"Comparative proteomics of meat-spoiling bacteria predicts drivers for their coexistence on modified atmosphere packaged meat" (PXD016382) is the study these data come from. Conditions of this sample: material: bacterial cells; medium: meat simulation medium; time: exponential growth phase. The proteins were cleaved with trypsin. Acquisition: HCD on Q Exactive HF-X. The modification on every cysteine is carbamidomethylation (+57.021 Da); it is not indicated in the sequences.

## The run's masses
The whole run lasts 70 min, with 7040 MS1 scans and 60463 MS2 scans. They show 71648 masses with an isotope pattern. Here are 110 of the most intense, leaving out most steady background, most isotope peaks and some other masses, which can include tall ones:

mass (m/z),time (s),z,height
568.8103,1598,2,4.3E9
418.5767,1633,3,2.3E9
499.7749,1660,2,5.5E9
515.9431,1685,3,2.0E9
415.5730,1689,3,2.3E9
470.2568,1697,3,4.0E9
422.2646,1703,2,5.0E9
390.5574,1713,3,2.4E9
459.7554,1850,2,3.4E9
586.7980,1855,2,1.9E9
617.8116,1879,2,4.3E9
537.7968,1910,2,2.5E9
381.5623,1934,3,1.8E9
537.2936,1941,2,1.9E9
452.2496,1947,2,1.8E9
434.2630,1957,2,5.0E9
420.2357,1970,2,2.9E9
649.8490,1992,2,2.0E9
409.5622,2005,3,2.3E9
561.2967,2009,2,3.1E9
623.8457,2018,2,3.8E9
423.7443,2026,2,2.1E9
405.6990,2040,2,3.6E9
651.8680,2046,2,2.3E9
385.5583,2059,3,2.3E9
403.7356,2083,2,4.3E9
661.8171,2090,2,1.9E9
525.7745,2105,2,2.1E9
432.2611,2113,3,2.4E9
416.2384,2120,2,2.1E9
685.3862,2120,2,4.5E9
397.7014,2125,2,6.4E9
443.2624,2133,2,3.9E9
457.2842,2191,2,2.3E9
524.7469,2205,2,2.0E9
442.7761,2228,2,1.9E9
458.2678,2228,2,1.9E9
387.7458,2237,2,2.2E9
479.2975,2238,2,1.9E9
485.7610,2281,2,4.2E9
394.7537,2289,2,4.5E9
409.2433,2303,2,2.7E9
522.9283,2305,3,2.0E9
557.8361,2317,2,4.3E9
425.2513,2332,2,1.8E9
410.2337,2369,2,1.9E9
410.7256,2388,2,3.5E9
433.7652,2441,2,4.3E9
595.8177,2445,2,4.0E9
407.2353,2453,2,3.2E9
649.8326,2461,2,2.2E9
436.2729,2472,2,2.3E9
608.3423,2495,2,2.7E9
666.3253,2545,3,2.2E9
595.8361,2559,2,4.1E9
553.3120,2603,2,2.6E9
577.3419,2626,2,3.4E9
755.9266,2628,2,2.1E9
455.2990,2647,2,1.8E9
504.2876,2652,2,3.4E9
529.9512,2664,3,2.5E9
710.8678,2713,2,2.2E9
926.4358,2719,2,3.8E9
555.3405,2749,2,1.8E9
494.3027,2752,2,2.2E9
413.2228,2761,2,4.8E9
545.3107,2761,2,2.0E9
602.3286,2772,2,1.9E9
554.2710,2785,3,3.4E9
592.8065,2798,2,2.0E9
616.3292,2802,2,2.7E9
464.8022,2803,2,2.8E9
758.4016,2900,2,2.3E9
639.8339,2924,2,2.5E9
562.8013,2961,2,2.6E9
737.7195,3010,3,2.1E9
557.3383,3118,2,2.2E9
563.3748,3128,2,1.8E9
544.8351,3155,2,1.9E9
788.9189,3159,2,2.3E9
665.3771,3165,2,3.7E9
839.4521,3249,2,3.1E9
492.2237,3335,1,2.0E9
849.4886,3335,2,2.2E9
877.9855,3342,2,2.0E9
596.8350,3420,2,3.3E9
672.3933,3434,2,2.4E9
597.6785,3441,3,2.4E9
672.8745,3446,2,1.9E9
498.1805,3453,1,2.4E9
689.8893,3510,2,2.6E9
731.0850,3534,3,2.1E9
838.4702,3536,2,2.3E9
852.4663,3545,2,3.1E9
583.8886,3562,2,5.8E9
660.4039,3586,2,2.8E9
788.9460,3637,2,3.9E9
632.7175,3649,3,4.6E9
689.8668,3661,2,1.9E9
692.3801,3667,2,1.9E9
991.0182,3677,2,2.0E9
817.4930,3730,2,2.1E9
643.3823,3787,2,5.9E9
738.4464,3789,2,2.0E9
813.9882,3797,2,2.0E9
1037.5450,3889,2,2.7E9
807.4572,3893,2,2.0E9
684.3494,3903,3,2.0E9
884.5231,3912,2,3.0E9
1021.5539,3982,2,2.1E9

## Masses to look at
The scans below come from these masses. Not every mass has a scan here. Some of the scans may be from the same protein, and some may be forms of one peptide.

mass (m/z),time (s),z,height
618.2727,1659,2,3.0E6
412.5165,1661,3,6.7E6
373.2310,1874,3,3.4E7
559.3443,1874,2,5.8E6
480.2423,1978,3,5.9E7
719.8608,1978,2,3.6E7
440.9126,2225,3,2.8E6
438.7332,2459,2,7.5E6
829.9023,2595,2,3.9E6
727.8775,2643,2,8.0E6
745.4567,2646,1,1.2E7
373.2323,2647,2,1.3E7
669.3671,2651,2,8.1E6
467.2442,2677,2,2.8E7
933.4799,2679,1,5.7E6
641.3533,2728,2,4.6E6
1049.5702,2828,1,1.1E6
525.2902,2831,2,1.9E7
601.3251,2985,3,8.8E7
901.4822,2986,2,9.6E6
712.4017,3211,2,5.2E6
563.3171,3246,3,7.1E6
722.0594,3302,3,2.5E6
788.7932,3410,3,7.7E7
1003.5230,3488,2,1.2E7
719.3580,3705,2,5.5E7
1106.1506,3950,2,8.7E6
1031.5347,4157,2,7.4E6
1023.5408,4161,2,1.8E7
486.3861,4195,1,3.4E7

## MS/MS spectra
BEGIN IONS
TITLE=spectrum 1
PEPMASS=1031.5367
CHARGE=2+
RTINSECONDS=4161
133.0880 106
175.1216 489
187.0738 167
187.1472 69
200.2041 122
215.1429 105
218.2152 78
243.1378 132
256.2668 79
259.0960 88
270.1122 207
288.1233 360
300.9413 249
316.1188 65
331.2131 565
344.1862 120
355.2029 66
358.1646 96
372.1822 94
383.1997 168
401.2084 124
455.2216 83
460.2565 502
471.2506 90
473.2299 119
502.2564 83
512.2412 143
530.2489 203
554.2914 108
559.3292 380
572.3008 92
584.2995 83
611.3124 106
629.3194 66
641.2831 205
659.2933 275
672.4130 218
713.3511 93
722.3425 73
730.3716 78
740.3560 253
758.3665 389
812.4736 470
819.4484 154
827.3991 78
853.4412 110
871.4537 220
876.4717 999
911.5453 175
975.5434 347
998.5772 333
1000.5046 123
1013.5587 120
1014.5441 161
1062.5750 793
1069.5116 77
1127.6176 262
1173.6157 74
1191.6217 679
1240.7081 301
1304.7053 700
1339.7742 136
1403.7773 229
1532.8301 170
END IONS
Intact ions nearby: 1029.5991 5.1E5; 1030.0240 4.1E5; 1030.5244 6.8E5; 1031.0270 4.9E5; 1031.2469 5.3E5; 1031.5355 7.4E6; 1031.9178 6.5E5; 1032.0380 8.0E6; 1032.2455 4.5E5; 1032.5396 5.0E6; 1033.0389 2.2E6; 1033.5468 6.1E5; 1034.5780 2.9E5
ID: GETLEEVLESVGM[Oxidation]IVEGVR - very strong, 99%
From: Glycerol-3-phosphate dehydrogenase [NAD(P)+] (gpsA, A0A291C1L3)
Peaks accounted for:
175.1216  y(1)
187.0738  b(2)
187.1472  int. TL-28
215.1429  int. TL
243.1378  int. LE
259.0960  int. EE
270.1122  b(3)-18
288.1233  b(3)
331.2131  y(3)
344.1862  int. ETL
358.1646  int. EEV
372.1822  int. LEE
383.1997  b(4)-18
401.2084  b(4)
460.2565  y(4)
471.2506  int. LEEV
473.2299  int. ETLE
502.2564  a(5)
512.2412  b(5)-18
530.2489  b(5)
559.3292  y(5)
641.2831  b(6)-18
659.2933  b(6)
672.4130  y(6)
730.3716  a(7)
740.3560  b(7)-18
758.3665  b(7)
812.4736  y(8)-64
819.4484  y(7)
853.4412  b(8)-18
871.4537  b(8)
876.4717  y(8)
911.5453  y(9)-64
975.5434  y(9)
998.5772  y(10)-64
1000.5046  b(9)
1062.5750  y(10)
1069.5116  b(10)-18
1127.6176  y(11)-64
1173.6157  y(11)-18
1191.6217  y(11)
1240.7081  y(12)-64
1304.7053  y(12)
1339.7742  y(13)-64
1403.7773  y(13)
1532.8301  y(14)

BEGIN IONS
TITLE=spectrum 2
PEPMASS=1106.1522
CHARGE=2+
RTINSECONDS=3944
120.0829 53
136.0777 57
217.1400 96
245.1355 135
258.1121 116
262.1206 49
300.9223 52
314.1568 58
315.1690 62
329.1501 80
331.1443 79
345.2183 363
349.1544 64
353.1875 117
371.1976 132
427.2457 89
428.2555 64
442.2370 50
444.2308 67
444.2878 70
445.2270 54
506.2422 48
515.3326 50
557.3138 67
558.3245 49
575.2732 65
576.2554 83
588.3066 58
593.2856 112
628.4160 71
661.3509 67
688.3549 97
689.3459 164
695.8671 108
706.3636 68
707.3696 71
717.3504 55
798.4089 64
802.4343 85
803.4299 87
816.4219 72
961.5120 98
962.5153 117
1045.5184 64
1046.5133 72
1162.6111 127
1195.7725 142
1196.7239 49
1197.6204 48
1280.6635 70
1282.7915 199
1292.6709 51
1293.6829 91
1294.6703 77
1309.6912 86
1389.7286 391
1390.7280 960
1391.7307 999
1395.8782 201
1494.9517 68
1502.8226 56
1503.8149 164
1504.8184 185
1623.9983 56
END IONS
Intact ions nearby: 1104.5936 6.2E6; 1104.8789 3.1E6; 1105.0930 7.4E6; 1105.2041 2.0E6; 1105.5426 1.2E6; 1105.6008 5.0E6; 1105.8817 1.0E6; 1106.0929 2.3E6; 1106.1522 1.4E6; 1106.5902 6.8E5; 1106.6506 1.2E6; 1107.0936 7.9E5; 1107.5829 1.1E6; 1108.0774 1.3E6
ID: ATSSIQEVLSGANIVILAVPTK - strong, 90%
From: Glycerol-3-phosphate dehydrogenase [NAD(P)+] (gpsA, A0A291C1L3)
Peaks accounted for:
329.1501  b(4)-18
345.2183  y(3)
442.2370  b(5)-18
444.2878  y(4)
588.3066  b(6)
628.4160  y(6)
717.3504  b(7)
798.4089  b(8)-18
816.4219  b(8)
1282.7915  y(13)
1395.8782  y(14)
1494.9517  y(15)
1623.9983  y(16)
Probable second peptide in the scan: MIFNSILPPSFPYLNEPTK/2 at m/z 1104.59, with b(2) 245.1355, b(5) 593.2856, y(8) 961.5120, y(11) 1292.6709, y(12) 1389.7286

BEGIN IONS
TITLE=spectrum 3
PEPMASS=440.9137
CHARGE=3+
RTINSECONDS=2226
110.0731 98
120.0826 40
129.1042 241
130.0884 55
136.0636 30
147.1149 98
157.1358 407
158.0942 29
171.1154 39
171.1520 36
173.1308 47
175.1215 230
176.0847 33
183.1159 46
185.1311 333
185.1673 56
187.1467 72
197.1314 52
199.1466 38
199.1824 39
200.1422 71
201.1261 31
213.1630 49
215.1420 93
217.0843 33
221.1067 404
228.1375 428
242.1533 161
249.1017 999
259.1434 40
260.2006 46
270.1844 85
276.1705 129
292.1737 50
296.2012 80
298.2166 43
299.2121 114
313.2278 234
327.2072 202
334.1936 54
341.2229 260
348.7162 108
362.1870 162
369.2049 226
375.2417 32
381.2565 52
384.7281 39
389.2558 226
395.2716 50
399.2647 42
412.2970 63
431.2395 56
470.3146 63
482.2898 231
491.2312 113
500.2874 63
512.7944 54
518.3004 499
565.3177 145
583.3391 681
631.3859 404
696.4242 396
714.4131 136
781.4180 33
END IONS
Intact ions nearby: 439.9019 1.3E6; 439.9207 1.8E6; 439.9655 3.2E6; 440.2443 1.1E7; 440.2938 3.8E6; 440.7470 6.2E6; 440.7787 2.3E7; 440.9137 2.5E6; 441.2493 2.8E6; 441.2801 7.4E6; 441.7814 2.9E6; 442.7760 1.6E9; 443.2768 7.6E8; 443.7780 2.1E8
ID: no confident match

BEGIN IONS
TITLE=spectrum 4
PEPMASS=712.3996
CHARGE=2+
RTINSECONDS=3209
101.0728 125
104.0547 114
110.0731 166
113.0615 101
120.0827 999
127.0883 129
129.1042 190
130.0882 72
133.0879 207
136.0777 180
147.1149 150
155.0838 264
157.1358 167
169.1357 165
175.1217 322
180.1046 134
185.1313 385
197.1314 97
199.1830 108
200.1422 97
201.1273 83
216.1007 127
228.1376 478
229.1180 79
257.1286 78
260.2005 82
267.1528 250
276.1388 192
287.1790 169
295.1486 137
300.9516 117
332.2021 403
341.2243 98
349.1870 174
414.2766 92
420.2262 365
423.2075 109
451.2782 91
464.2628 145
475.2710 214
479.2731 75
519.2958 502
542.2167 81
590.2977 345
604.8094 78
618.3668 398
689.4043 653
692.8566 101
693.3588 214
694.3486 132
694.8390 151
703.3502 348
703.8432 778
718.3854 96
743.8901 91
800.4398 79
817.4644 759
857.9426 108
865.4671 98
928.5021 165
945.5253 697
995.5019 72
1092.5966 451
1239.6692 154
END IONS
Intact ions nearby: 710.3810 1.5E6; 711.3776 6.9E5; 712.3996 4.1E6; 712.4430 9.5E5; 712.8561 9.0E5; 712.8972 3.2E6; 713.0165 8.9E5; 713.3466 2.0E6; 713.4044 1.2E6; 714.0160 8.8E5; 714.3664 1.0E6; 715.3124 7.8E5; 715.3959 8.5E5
ID: LAFFQQAVVASSR - very strong, 99%
From: ABC transporter ATP-binding protein (exp, A0A1D2LNV4)
Peaks accounted for:
101.0728  Imm-Q
120.0827  Imm-F
157.1358  a(2)
175.1217  y(1)
185.1313  b(2)
257.1286  int. QQ
267.1528  int. FF-28
276.1388  int. FQ
295.1486  int. FF
332.2021  b(3)
341.2243  int. AVVA
349.1870  y(3)
420.2262  y(4)
423.2075  int. FFQ
451.2782  a(4)
464.2628  y(9)-18^2
479.2731  b(4)
519.2958  y(5)
618.3668  y(6)
689.4043  y(7)
800.4398  y(8)-17
817.4644  y(8)
928.5021  y(9)-17
945.5253  y(9)
1092.5966  y(10)
1239.6692  y(11)

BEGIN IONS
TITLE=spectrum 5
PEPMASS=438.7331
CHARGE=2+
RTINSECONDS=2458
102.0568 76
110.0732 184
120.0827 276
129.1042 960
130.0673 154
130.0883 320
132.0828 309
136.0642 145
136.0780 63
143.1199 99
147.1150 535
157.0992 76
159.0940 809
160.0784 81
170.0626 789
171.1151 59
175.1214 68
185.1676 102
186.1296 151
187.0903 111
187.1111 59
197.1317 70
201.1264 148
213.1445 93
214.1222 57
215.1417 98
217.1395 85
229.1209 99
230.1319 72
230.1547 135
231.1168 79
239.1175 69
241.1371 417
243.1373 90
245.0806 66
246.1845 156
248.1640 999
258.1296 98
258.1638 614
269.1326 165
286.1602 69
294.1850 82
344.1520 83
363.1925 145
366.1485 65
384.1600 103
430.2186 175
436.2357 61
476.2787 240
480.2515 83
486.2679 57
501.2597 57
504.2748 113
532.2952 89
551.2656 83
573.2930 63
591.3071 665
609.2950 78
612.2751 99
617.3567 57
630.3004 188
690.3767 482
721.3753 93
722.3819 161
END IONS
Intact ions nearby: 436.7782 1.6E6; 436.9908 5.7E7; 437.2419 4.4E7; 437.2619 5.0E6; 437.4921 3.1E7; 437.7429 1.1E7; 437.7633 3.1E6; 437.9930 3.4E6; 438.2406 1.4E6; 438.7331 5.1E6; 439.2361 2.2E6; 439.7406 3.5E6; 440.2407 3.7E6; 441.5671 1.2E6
ID: WVDLDTK - very strong, 99%
From: Protein DltD (dltD, A0A291KH91)
Peaks accounted for:
129.1042  y(1)-18
130.0883  y(1)-17
147.1150  y(1)
159.0940  Imm-W
201.1264  int. DL-28
229.1209  int. DL
230.1319  y(4)-17^2
230.1547  y(2)-18
248.1640  y(2)
258.1638  a(2)
286.1602  b(2)
344.1520  int. DLD
363.1925  y(3)
430.2186  precursor-17^2
476.2787  y(4)
573.2930  y(5)-18
591.3071  y(5)
690.3767  y(6)

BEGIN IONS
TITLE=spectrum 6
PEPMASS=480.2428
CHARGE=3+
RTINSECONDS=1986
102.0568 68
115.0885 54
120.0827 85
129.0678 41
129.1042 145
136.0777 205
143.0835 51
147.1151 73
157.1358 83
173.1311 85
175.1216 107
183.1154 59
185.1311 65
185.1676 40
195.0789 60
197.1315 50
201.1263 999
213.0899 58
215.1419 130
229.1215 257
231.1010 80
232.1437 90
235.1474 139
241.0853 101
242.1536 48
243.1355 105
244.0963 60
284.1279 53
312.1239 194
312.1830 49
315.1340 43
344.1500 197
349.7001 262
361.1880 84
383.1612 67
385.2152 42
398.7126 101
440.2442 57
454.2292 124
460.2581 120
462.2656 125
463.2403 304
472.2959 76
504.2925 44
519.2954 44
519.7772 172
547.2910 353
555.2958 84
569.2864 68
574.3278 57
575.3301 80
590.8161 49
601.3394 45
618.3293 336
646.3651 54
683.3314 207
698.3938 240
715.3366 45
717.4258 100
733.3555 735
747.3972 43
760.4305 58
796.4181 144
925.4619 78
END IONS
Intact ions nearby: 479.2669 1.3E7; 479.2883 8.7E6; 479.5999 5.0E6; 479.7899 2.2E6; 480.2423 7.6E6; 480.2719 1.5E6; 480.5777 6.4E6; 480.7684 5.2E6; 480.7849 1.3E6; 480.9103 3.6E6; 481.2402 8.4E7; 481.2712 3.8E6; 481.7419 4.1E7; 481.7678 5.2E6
ID: EEAALEINEQHR - very strong, 99%
From: Glycerol-3-phosphate dehydrogenase [NAD(P)+] (gpsA, A0A291C1L3)
Peaks accounted for:
102.0568  a(1)
175.1216  y(1)
231.1010  a(2)
241.0853  b(2)-18
312.1239  b(3)-18
312.1830  y(2)
383.1612  b(4)-18
385.2152  int. EAAL
398.7126  y(6)^2
440.2442  y(3)
454.2292  y(7)-18^2
519.7772  y(8)^2
555.2958  y(9)^2
569.2864  y(4)
590.8161  y(10)^2
683.3314  y(5)
796.4181  y(6)
925.4619  y(7)
Probable second peptide in the scan: DLDASVEGR/2 at m/z 481.24, with b(2) 229.1215, y(2) 232.1437, b(3) 344.1500, y(3) 361.1880, y(4) 460.2581, y(5) 547.2910, y(6) 618.3293, y(7) 733.3555

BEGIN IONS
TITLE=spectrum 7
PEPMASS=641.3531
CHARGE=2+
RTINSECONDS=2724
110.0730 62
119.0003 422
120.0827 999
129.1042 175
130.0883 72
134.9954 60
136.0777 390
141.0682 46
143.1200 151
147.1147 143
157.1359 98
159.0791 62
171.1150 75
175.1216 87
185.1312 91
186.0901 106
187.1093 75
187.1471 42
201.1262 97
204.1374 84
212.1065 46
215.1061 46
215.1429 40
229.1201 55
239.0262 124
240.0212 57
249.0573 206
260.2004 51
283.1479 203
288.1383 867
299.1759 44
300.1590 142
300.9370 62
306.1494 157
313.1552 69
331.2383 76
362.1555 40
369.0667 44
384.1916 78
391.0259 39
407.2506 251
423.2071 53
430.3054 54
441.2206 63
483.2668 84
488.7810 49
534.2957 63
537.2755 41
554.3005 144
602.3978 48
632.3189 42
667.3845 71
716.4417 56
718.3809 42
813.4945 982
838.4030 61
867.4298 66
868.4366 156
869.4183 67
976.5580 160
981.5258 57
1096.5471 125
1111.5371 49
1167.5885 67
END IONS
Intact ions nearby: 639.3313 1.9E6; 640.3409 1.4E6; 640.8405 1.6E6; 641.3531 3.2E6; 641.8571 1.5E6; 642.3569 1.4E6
ID: GTFYPNTAVAIK - very strong, 99%
From: a variant or close relative of N-acetylmuramoyl-L-alanine amidase (CNY62_01425, A0A1D2L711)
Peaks accounted for:
120.0827  Imm-F
129.1042  y(1)-18
130.0883  y(1)-17
136.0777  Imm-Y
141.0682  b(2)-18
143.1200  int. AV-28
147.1147  y(1)
157.1359  int. AI-28
159.0791  b(2)
171.1150  int. AV
185.1312  int. AI
212.1065  int. PN
260.2004  y(2)
288.1383  b(3)-18
306.1494  b(3)
313.1552  int. PNT
331.2383  y(3)
384.1916  int. PNTA
407.2506  y(8)^2
430.3054  y(4)
488.7810  y(9)^2
554.3005  int. PNTAVA
602.3978  y(6)
716.4417  y(7)
813.4945  y(8)
976.5580  y(9)

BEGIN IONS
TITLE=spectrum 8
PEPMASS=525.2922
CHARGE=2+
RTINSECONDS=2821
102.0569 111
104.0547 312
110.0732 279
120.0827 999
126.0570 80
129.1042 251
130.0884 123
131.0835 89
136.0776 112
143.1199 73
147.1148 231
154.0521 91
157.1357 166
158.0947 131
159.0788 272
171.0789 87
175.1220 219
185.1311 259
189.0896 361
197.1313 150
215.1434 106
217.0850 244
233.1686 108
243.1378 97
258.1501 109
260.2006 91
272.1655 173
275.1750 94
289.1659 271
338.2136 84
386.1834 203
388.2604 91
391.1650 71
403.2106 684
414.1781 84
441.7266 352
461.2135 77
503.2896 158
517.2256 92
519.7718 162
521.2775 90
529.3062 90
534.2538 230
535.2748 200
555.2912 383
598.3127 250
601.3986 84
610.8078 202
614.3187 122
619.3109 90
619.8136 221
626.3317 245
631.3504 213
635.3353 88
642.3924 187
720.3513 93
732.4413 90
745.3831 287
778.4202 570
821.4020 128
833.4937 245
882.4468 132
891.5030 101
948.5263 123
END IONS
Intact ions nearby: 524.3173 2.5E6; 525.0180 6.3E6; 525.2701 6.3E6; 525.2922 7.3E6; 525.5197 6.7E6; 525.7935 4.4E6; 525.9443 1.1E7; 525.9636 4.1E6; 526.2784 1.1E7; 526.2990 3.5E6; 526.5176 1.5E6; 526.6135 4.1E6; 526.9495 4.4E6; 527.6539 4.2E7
ID: TGLFQDLQK - very strong, 99%
From: ABC transporter ATP-binding protein (exp, A0A1D2LNV4)
Peaks accounted for:
120.0827  Imm-F
129.1042  y(1)-18
130.0884  y(1)-17
131.0835  a(2)
147.1148  y(1)
159.0788  b(2)
258.1501  y(2)-17
272.1655  b(3)
275.1750  y(2)
388.2604  y(3)
391.1650  int. FQD
503.2896  y(4)
614.3187  y(5)-17
631.3504  y(5)
778.4202  y(6)
891.5030  y(7)
948.5263  y(8)
Probable second peptide in the scan: KALDTIITTVDEEK/3 at m/z 525.96, with b(5) 529.3062, b(6) 642.3924, y(6) 720.3513, y(7) 821.4020

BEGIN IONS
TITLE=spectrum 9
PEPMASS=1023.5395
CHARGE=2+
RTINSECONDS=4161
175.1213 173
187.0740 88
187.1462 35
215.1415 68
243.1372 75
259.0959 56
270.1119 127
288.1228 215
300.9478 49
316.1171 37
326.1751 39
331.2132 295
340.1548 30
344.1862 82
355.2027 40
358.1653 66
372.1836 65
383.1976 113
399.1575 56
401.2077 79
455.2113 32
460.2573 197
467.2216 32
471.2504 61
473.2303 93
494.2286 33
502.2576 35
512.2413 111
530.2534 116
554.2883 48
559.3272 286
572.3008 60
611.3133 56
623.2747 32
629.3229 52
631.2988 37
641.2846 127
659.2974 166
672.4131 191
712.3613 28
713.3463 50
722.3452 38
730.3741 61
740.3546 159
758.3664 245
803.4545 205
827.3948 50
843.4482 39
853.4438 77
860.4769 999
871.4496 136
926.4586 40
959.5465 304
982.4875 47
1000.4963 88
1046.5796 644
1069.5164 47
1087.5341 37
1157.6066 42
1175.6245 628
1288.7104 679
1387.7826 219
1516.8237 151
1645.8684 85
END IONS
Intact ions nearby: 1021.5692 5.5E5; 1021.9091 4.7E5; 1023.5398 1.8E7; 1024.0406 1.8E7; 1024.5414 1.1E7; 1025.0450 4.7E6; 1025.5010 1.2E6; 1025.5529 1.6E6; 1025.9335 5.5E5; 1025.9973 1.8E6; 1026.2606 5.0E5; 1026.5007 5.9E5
Compared with scan 1, the neutral mass is about 15.99 Da lighter. Shared peaks include that scan's b(7), b(8), b(9), y(1), y(3), y(4), y(5) and y(6). Moved by the same mass: that scan's y(7) to 803.4545, y(8) to 860.4769, y(9) to 959.5465, y(10) to 1046.5796, y(11) to 1175.6245.
ID: GETLEEVLESVGMIVEGVR - very strong, 99%
From: Glycerol-3-phosphate dehydrogenase [NAD(P)+] (gpsA, A0A291C1L3)
Peaks accounted for:
175.1213  y(1)
187.0740  b(2)
187.1462  int. TL-28
215.1415  int. TL
243.1372  int. LE
259.0959  int. EE
270.1119  b(3)-18
288.1228  b(3)
326.1751  int. ETL-18
331.2132  y(3)
340.1548  int. EEV-18
344.1862  int. ETL
358.1653  int. EEV
372.1836  int. LEE
383.1976  b(4)-18
401.2077  b(4)
460.2573  y(4)
471.2504  int. LEEV
473.2303  int. ETLE
502.2576  a(5)
512.2413  b(5)-18
530.2534  b(5)
559.3272  y(5)
631.2988  a(6)
641.2846  b(6)-18
659.2974  b(6)
672.4131  y(6)
730.3741  a(7)
740.3546  b(7)-18
758.3664  b(7)
803.4545  y(7)
843.4482  y(8)-17
853.4438  b(8)-18
860.4769  y(8)
871.4496  b(8)
959.5465  y(9)
982.4875  b(9)-18
1000.4963  b(9)
1046.5796  y(10)
1069.5164  b(10)-18
1087.5341  b(10)
1157.6066  y(11)-18
1175.6245  y(11)
1288.7104  y(12)
1387.7826  y(13)
1516.8237  y(14)
1645.8684  y(15)

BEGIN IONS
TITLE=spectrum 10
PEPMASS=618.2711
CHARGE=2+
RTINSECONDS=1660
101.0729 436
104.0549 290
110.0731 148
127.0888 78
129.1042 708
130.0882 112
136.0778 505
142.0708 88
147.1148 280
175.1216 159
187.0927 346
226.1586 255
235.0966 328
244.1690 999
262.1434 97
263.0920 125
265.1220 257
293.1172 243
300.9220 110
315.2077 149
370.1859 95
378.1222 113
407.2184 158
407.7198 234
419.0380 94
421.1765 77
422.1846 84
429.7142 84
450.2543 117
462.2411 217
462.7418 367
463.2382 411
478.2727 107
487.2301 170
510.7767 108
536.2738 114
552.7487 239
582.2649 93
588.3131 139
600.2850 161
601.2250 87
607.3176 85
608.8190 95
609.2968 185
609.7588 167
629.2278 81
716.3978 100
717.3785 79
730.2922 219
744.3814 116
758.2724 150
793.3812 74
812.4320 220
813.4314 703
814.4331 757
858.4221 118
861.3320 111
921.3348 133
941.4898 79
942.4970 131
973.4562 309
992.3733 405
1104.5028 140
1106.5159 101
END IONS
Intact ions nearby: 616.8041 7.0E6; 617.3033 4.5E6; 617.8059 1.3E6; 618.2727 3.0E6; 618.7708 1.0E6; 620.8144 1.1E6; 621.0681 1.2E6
ID: MMDNHEYAPK - very strong, 99%
From: ABC transporter ATP-binding protein (exp, A0A1D2LNV4)
Peaks accounted for:
104.0549  Imm-M
110.0731  Imm-H
129.1042  y(1)-18
130.0882  y(1)-17
136.0778  Imm-Y
147.1148  y(1)
226.1586  y(2)-18
235.0966  a(2)
244.1690  y(2)
263.0920  b(2)
315.2077  y(3)
378.1222  b(3)
429.7142  y(7)^2
478.2727  y(4)
487.2301  y(8)^2
552.7487  y(9)^2
607.3176  y(5)
609.7588  precursor-17^2
629.2278  b(5)
744.3814  y(6)
758.2724  b(6)
858.4221  y(7)
921.3348  b(7)
973.4562  y(8)
992.3733  b(8)
1104.5028  y(9)

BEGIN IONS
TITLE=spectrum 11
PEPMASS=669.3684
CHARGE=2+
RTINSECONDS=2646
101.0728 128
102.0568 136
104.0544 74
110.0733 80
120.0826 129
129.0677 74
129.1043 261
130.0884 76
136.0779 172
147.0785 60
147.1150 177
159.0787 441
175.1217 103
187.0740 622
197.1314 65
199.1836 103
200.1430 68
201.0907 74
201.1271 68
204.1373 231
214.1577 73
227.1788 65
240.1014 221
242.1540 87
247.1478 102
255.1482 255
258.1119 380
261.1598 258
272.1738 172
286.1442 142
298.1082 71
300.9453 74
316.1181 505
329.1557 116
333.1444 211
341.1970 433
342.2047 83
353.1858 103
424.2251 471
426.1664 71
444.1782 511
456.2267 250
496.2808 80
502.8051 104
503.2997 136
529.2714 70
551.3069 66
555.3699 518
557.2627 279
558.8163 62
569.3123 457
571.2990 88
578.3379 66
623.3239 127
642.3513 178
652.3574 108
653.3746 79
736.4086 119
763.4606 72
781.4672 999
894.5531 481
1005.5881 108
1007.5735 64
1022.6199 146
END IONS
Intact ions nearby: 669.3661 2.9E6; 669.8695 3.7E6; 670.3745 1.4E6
ID: DAEQILVLDHGK - very strong, 99%
From: ABC transporter ATP-binding protein (exp, A0A1D2LNV4)
Peaks accounted for:
101.0728  Imm-Q
102.0568  Imm-E
110.0733  Imm-H
129.1043  y(1)-18
130.0884  y(1)-17
147.1150  y(1)
159.0787  a(2)
187.0740  b(2)
199.1836  int. IL-28
201.0907  int. AE
204.1373  y(2)
214.1577  int. QI-28
227.1788  int. IL
240.1014  int. EQ-18
242.1540  int. QI
258.1119  int. EQ
298.1082  b(3)-18
316.1181  b(3)
341.1970  y(3)
426.1664  b(4)-18
444.1782  b(4)
456.2267  y(4)
502.8051  y(9)-18^2
503.2997  y(9)-17^2
529.2714  a(5)
551.3069  y(5)-18
557.2627  b(5)
569.3123  y(5)
763.4606  y(7)-18
781.4672  y(7)
894.5531  y(8)
1005.5881  y(9)-17
1022.6199  y(9)

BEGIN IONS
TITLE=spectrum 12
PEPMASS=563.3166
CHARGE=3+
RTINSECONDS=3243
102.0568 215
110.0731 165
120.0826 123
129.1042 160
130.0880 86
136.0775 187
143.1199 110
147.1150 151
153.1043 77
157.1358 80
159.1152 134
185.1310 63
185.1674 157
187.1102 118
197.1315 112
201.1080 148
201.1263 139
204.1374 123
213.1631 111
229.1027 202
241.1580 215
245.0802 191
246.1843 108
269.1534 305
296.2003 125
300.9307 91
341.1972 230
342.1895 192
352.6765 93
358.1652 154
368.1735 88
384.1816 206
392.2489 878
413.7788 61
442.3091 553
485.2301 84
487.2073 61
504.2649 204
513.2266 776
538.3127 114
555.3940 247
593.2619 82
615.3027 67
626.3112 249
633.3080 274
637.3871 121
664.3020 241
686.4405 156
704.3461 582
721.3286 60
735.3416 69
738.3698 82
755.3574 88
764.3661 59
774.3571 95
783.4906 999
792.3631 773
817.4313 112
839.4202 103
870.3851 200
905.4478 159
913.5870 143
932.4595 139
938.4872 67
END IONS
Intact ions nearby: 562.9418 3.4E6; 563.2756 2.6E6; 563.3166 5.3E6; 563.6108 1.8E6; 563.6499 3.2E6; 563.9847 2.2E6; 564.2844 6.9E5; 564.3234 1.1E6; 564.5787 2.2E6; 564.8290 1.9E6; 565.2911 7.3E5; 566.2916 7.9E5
ID: KDDYAAAGIPMLPVVK - very strong, 99%
From: Protoheme IX farnesyltransferase (ctaB, A0A1D2K4I8)
Peaks accounted for:
129.1042  y(1)-18
130.0880  y(1)-17
136.0775  Imm-Y
147.1150  y(1)
246.1843  y(2)
296.2003  int. PVV
342.1895  int. IPM
368.1735  b(7)^2
392.2489  y(7)^2
442.3091  y(4)
538.3127  int. PMLPV
555.3940  y(5)
593.2619  b(5)
615.3027  b(12)-17^2
637.3871  int. PMLPVV
664.3020  b(6)
686.4405  y(6)
735.3416  b(7)
764.3661  a(8)
774.3571  b(8)-18
783.4906  y(7)
792.3631  b(8)
905.4478  b(9)

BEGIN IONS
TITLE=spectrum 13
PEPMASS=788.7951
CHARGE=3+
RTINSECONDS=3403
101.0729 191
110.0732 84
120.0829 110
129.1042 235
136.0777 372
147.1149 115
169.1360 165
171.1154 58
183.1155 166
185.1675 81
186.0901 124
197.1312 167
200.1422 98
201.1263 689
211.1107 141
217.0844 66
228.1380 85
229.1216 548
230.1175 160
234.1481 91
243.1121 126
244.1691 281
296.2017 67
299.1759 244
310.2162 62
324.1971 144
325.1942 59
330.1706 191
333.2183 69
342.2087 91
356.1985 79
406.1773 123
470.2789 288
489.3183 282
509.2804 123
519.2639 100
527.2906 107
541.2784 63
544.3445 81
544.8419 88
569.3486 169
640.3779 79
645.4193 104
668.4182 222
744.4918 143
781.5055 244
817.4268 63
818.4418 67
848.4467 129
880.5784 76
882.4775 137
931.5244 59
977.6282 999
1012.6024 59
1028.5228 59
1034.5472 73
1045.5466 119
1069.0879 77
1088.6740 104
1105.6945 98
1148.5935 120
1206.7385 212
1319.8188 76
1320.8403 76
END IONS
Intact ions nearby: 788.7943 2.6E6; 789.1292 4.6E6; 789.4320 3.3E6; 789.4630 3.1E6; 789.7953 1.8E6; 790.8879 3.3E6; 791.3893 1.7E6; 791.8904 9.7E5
ID: EVIGQINQYLTQPVIVVHVSK - very strong, 99%
From: Glycerol-3-phosphate dehydrogenase [NAD(P)+] (gpsA, A0A291C1L3)
Peaks accounted for:
101.0729  Imm-Q
110.0732  Imm-H
129.1042  y(1)-18
136.0777  Imm-Y
147.1149  y(1)
169.1360  int. PV-28
171.1154  int. IG
186.0901  int. GQ
197.1312  int. PV
200.1422  int. IN-28
201.1263  a(2)
211.1107  b(2)-18
228.1380  int. IN
229.1216  b(2)
230.1175  int. TQ
234.1481  y(2)
243.1121  int. NQ
299.1759  int. IGQ
310.2162  int. PVI
324.1971  b(3)-18
325.1942  int. QPV
333.2183  y(3)
342.2087  b(3)
356.1985  int. QIN
406.1773  int. NQY
470.2789  y(4)
489.3183  y(9)^2
509.2804  b(5)-18
519.2639  int. INQY
527.2906  b(5)
544.3445  y(10)-18^2
544.8419  y(10)-18^2 M+1
569.3486  y(5)
640.3779  b(6)
645.4193  int. PVIVVH
668.4182  y(6)
781.5055  y(7)
880.5784  y(8)
882.4775  b(8)
977.6282  y(9)
1028.5228  b(9)-17
1045.5466  b(9)
1105.6945  y(10)
1206.7385  y(11)
1319.8188  y(12)

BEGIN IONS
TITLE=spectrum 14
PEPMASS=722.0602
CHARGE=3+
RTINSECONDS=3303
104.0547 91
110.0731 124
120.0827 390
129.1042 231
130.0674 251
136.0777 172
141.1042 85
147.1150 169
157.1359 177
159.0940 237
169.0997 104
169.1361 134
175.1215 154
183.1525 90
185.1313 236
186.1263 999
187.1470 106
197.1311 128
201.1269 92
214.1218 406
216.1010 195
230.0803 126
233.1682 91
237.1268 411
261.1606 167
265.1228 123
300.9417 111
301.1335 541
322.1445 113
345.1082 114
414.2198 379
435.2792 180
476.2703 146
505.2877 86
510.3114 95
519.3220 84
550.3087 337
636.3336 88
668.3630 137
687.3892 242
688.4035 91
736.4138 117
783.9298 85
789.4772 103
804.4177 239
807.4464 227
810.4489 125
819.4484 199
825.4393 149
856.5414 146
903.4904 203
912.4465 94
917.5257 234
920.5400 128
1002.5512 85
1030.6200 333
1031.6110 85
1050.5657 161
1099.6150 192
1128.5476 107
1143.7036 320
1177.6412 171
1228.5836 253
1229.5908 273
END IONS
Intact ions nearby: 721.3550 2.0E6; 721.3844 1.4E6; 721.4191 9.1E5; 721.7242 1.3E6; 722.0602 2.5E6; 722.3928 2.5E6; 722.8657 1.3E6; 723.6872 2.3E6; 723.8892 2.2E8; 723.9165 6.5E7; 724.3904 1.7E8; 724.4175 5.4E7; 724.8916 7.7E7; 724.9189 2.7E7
ID: unassigned

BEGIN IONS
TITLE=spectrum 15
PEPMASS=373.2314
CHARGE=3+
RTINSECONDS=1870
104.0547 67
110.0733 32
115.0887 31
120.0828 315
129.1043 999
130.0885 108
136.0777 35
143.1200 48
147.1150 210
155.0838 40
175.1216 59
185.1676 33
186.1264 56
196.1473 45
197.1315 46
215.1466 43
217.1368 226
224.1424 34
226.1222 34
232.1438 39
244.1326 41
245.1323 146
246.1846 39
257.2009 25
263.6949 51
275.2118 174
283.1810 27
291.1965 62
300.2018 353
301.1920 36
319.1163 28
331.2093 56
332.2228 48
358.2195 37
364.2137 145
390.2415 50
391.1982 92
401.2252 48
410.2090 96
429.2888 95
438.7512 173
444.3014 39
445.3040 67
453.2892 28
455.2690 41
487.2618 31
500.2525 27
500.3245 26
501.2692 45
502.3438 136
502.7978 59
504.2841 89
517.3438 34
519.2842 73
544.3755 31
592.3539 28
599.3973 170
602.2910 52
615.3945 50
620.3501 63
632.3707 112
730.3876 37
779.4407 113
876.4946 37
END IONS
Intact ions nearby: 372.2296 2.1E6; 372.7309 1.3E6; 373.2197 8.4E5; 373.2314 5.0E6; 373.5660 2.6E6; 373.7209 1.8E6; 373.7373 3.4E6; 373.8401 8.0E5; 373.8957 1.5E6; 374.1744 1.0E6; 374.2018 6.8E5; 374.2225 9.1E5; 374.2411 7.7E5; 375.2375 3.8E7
ID: IKPFLEDKK - very strong, 99%
From: Protein DltD (dltD, A0A291KH91)
Peaks accounted for:
120.0828  Imm-F
129.1043  y(1)-18
130.0885  y(1)-17
147.1150  y(1)
257.2009  y(2)-18
275.2118  y(2)
291.1965  b(5)-18^2
300.2018  b(5)^2
358.2195  int. PFL
390.2415  y(3)
438.7512  y(7)^2
487.2618  int. PFLE
501.2692  y(4)-18
502.7978  y(8)^2
519.2842  y(4)
599.3973  b(5)
602.2910  int. PFLED
632.3707  y(5)
730.3876  int. PFLEDK
779.4407  y(6)
876.4946  y(7)

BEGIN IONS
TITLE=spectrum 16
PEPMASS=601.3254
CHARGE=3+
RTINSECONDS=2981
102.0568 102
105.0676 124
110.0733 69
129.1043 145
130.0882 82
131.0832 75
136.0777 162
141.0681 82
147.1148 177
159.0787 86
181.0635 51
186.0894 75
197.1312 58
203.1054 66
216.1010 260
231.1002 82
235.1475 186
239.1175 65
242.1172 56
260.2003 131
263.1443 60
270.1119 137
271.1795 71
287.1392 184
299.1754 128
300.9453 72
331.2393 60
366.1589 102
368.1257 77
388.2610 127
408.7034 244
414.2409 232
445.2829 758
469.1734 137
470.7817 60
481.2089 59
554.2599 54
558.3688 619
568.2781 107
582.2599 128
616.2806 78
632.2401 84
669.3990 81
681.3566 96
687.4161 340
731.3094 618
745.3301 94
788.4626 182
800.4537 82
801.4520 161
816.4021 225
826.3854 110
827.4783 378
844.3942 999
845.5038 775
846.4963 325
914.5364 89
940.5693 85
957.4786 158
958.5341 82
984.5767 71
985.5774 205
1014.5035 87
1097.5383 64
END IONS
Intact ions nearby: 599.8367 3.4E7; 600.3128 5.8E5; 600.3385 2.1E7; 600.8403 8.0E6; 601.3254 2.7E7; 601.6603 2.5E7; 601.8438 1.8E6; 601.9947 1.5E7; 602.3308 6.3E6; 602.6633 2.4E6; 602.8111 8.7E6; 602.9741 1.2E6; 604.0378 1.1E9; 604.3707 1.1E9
ID: VYTHDDIIGTEIGGALK - very strong, 99%
From: Glycerol-3-phosphate dehydrogenase [NAD(P)+] (gpsA, A0A291C1L3)
Peaks accounted for:
102.0568  Imm-E
110.0733  Imm-H
129.1043  y(1)-18
130.0882  y(1)-17
131.0832  int. GT-28
136.0777  Imm-Y
141.0681  int. GT-18
147.1148  y(1)
159.0787  int. GT
186.0894  int. GGA
203.1054  int. TE-28
231.1002  int. TE
235.1475  a(2)
239.1175  int. TH
260.2003  y(2)
263.1443  b(2)
299.1754  int. IGGA
331.2393  y(3)
366.1589  b(6)^2
368.1257  int. HDD
388.2610  y(4)
414.2409  y(9)-18^2
445.2829  y(5)
469.1734  int. THDD
470.7817  y(10)-18^2
481.2089  int. HDDI
558.3688  y(6)
616.2806  b(5)
669.3990  y(7)-18
687.4161  y(7)
731.3094  b(6)
788.4626  y(8)
816.4021  a(7)
826.3854  b(7)-18
827.4783  y(9)-18
844.3942  b(7)
957.4786  b(8)
1014.5035  b(9)
1097.5383  b(10)-18

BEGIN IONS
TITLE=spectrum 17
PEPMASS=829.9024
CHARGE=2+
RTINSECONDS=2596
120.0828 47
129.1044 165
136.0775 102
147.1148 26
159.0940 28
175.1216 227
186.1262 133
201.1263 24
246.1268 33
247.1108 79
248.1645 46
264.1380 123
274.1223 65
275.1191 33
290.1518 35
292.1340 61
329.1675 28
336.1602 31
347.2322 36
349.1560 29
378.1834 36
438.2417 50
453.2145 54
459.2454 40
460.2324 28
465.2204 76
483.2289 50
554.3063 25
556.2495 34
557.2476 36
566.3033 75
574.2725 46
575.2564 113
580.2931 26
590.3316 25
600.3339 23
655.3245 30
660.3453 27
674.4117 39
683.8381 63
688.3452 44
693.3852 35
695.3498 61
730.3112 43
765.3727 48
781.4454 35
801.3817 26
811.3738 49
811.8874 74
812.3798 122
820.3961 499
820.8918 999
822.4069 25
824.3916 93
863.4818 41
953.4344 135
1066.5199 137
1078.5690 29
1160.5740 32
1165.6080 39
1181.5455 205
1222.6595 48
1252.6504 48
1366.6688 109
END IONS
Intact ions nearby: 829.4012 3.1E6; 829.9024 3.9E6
ID: unknown

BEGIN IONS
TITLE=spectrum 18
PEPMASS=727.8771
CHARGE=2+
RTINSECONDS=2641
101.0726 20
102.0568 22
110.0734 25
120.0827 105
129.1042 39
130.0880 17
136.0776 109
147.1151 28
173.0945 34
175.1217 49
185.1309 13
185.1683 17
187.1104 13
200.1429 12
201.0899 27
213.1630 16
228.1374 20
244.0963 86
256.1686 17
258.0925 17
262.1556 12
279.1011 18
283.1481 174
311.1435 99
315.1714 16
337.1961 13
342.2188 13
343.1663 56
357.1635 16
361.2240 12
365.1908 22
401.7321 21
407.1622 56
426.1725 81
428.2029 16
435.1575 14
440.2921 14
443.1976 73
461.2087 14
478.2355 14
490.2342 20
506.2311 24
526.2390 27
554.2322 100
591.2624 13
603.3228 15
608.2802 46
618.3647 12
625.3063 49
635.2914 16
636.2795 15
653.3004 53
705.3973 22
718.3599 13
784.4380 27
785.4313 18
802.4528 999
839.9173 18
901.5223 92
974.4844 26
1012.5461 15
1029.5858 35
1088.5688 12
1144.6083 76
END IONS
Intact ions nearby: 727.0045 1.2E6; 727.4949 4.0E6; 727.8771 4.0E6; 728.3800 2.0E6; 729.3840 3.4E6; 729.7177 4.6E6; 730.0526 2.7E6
ID: FYDQVPSGSIVSR - very strong, 99%
From: ABC transporter ATP-binding protein (exp, A0A1D2LNV4)
Peaks accounted for:
101.0726  Imm-Q
120.0827  Imm-F
136.0776  Imm-Y
175.1217  y(1)
185.1683  int. IV-28
187.1104  int. VS
200.1429  int. QV-28
213.1630  int. IV
228.1374  int. QV
244.0963  int. DQ
262.1556  y(2)
279.1011  int. YD
283.1481  a(2)
311.1435  b(2)
343.1663  int. DQV
361.2240  y(3)
401.7321  y(8)^2
407.1622  int. YDQ
426.1725  b(3)
506.2311  int. YDQV
526.2390  a(4)
554.2322  b(4)
618.3647  y(6)
625.3063  a(5)
635.2914  b(5)-18
636.2795  b(5)-17
653.3004  b(5)
705.3973  y(7)
784.4380  y(8)-18
785.4313  y(8)-17
802.4528  y(8)
901.5223  y(9)
1012.5461  y(10)-17
1029.5858  y(10)
1144.6083  y(11)

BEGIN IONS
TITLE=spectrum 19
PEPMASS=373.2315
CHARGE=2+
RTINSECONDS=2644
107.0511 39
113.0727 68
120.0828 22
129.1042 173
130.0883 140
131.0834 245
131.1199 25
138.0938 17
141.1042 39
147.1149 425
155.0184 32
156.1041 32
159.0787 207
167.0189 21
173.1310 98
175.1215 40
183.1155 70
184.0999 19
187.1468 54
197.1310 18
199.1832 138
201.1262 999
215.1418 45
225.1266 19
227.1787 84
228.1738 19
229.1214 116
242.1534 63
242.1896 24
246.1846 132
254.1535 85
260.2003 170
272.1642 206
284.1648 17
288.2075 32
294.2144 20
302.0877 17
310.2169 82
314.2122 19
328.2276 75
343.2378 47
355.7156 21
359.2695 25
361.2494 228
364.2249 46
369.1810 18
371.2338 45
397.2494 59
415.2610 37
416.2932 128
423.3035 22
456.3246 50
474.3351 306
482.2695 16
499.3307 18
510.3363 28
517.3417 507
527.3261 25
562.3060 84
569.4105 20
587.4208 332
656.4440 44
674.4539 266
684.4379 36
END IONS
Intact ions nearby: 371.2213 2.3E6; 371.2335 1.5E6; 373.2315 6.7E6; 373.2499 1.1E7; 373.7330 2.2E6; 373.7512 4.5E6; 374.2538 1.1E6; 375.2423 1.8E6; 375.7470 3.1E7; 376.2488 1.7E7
ID: DLTGLVK - strong, 95%
From: Protoheme IX farnesyltransferase (ctaB, A0A1D2K4I8)
Peaks accounted for:
129.1042  y(1)-18
130.0883  y(1)-17
147.1149  y(1)
201.1262  a(2)
228.1738  y(2)-18
229.1214  b(2)
246.1846  y(2)
254.1535  int. LTG-18
272.1642  int. LTG
359.2695  y(3)
364.2249  precursor-18^2
369.1810  b(4)-18
371.2338  int. TGLV
416.2932  y(4)
482.2695  b(5)-18
499.3307  y(5)-18
517.3417  y(5)

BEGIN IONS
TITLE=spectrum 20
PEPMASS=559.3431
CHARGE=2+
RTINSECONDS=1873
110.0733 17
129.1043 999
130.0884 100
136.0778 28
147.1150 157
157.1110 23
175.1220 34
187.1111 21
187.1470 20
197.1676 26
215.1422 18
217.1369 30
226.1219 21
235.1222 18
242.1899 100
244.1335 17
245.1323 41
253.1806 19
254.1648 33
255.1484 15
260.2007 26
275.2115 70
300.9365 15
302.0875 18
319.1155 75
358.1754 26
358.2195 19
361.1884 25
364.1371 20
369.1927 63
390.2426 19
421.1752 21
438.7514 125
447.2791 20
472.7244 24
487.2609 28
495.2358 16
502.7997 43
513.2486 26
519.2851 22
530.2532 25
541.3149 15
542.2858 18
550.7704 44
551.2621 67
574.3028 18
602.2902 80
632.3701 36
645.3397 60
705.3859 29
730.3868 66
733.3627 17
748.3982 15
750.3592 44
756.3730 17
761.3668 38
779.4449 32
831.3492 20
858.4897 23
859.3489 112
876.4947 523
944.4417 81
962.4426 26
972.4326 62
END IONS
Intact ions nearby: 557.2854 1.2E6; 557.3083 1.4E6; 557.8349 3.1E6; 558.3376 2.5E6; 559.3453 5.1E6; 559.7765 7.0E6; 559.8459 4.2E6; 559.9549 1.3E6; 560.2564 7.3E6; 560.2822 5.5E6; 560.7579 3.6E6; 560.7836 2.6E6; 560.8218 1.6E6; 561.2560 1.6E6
The same neutral mass as scan 15, in a different charge state and at about the same time. Recurring here: scan 15's y(2), y(3), y(4), y(5), y(6), y(7), y(7)^2 and y(8)^2.
ID: IKPFLEDKK - very strong, 99%
From: Protein DltD (dltD, A0A291KH91)
Peaks accounted for:
129.1043  y(1)-18
130.0884  y(1)-17
147.1150  y(1)
242.1899  b(2)
275.2115  y(2)
358.2195  int. PFL
390.2426  y(3)
438.7514  y(7)^2
487.2609  int. PFLE
502.7997  y(8)^2
519.2851  y(4)
602.2902  int. PFLED
632.3701  y(5)
730.3868  int. PFLEDK
779.4449  y(6)
858.4897  y(7)-18
876.4947  y(7)

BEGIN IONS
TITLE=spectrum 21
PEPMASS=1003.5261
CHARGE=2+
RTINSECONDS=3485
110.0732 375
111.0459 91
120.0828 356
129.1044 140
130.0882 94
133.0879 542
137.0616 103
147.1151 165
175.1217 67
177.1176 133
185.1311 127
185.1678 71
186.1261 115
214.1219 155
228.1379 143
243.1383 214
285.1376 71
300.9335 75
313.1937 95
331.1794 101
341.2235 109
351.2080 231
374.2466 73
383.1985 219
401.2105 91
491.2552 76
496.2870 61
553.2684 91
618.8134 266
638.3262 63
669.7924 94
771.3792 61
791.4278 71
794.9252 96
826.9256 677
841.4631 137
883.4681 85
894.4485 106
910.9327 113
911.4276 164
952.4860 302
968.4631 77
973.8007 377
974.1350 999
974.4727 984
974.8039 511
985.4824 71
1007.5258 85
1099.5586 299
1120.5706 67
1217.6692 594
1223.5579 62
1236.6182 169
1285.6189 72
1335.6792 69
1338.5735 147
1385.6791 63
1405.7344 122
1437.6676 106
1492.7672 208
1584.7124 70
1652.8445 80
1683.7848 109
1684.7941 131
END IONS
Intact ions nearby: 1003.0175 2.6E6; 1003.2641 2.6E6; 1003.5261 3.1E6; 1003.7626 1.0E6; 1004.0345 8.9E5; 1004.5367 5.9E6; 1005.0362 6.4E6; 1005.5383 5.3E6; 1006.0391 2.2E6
ID: LAESISGMPIIQQFSQEK - strong, 90%
From: ABC transporter ATP-binding protein (exp, A0A1D2LNV4)
Peaks accounted for:
120.0828  Imm-F
129.1044  y(1)-18
130.0882  y(1)-17
147.1151  y(1)
185.1311  b(2)
383.1985  b(4)-18
401.2105  b(4)
491.2552  y(4)
496.2870  b(5)-18
638.3262  y(5)
771.3792  b(8)-18
794.9252  y(14)-17^2
894.4485  y(7)
1007.5258  y(8)
1217.6692  y(10)
1405.7344  y(12)
1492.7672  y(13)

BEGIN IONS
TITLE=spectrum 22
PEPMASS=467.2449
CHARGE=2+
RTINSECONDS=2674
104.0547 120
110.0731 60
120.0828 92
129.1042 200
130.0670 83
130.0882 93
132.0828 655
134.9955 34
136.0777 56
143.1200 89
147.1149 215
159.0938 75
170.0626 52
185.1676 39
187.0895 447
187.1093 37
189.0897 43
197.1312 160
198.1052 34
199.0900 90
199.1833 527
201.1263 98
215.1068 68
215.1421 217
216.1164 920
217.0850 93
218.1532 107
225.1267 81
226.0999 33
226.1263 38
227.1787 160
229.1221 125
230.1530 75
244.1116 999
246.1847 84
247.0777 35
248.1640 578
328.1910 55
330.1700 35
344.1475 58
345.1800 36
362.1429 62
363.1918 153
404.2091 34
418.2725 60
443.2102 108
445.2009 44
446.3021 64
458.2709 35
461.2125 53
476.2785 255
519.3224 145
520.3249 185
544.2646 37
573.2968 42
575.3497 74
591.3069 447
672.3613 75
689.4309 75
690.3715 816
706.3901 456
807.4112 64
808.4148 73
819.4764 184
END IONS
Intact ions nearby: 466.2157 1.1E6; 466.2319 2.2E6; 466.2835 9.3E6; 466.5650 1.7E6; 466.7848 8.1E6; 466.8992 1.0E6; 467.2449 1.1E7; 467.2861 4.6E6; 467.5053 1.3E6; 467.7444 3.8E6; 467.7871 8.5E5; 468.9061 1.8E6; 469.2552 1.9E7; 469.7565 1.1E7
Against scan 5, the neutral mass is about 57.02 Da heavier. The peaks in common include that scan's y(1), y(2), y(3), y(4), y(5) and y(6).
ID: GWVDLDTK - very strong, 99%
From: Protein DltD (dltD, A0A291KH91)
Peaks accounted for:
129.1042  y(1)-18
130.0882  y(1)-17
147.1149  y(1)
159.0938  Imm-W
187.1093  int. VD-28
189.0897  int. DT-28
201.1263  int. DL-28
215.1068  int. VD
216.1164  a(2)
217.0850  int. DT
226.0999  b(2)-18
229.1221  int. DL
230.1530  y(2)-18
244.1116  b(2)
248.1640  y(2)
328.1910  int. VDL
330.1700  int. LDT
344.1475  int. DLD
345.1800  y(3)-18
363.1918  y(3)
445.2009  int. DLDT
458.2709  y(4)-18
476.2785  y(4)
573.2968  y(5)-18
591.3069  y(5)
672.3613  y(6)-18
690.3715  y(6)

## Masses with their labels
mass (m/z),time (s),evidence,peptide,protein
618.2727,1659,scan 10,MMDNHEYAPK,exp
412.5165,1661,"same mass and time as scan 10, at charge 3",MMDNHEYAPK,exp
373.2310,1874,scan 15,IKPFLEDKK,dltD
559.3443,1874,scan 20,IKPFLEDKK,dltD
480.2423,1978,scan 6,EEAALEINEQHR,gpsA
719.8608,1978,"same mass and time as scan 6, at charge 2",EEAALEINEQHR,gpsA
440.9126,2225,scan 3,unknown,-
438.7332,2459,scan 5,WVDLDTK,dltD
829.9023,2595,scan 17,unknown,-
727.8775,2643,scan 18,FYDQVPSGSIVSR,exp
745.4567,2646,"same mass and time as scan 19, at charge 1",DLTGLVK,ctaB
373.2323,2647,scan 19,DLTGLVK,ctaB
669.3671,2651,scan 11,DAEQILVLDHGK,exp
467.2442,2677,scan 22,GWVDLDTK,dltD
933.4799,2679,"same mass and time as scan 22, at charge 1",GWVDLDTK,dltD
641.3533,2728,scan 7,GTFYPNTAVAIK,a variant or close relative of N-acetylmuramoyl-L-alanine amidase (A0A1D2L711)
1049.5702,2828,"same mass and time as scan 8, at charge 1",TGLFQDLQK,exp
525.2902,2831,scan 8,TGLFQDLQK,exp
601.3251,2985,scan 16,VYTHDDIIGTEIGGALK,gpsA
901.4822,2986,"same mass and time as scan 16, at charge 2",VYTHDDIIGTEIGGALK,gpsA
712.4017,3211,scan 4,LAFFQQAVVASSR,exp
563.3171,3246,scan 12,KDDYAAAGIPMLPVVK,ctaB
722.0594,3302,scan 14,unknown,-
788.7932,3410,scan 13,EVIGQINQYLTQPVIVVHVSK,gpsA
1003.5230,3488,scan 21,LAESISGMPIIQQFSQEK,exp
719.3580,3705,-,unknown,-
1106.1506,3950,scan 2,ATSSIQEVLSGANIVILAVPTK,gpsA
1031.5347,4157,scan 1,GETLEEVLESVGM[Oxidation]IVEGVR,gpsA
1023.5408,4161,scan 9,GETLEEVLESVGMIVEGVR,gpsA
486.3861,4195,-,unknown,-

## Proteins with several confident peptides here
- Scans 1, 2, 6, 9, 13 and 16: 5 peptides of Glycerol-3-phosphate dehydrogenase [NAD(P)+] (gpsA, A0A291C1L3). These scans cover residues 36-47, 63-84, 88-108, 178-194 and 269-287 of its 335 residues.
- Scans 4, 8, 10, 11, 18 and 21: 6 peptides of ABC transporter ATP-binding protein (exp, A0A1D2LNV4). These scans cover residues 107-115, 120-132, 212-229, 311-323, 327-336 and 550-561 of its 593 residues.
- Scans 5, 15, 20 and 22: 3 peptides of Protein DltD (dltD, A0A291KH91). These scans cover residues 377-393 of its 414 residues.
- Scans 12 and 19: 2 peptides of Protoheme IX farnesyltransferase (ctaB, A0A1D2K4I8). These scans cover residues 20-26 and 204-219 of its 302 residues.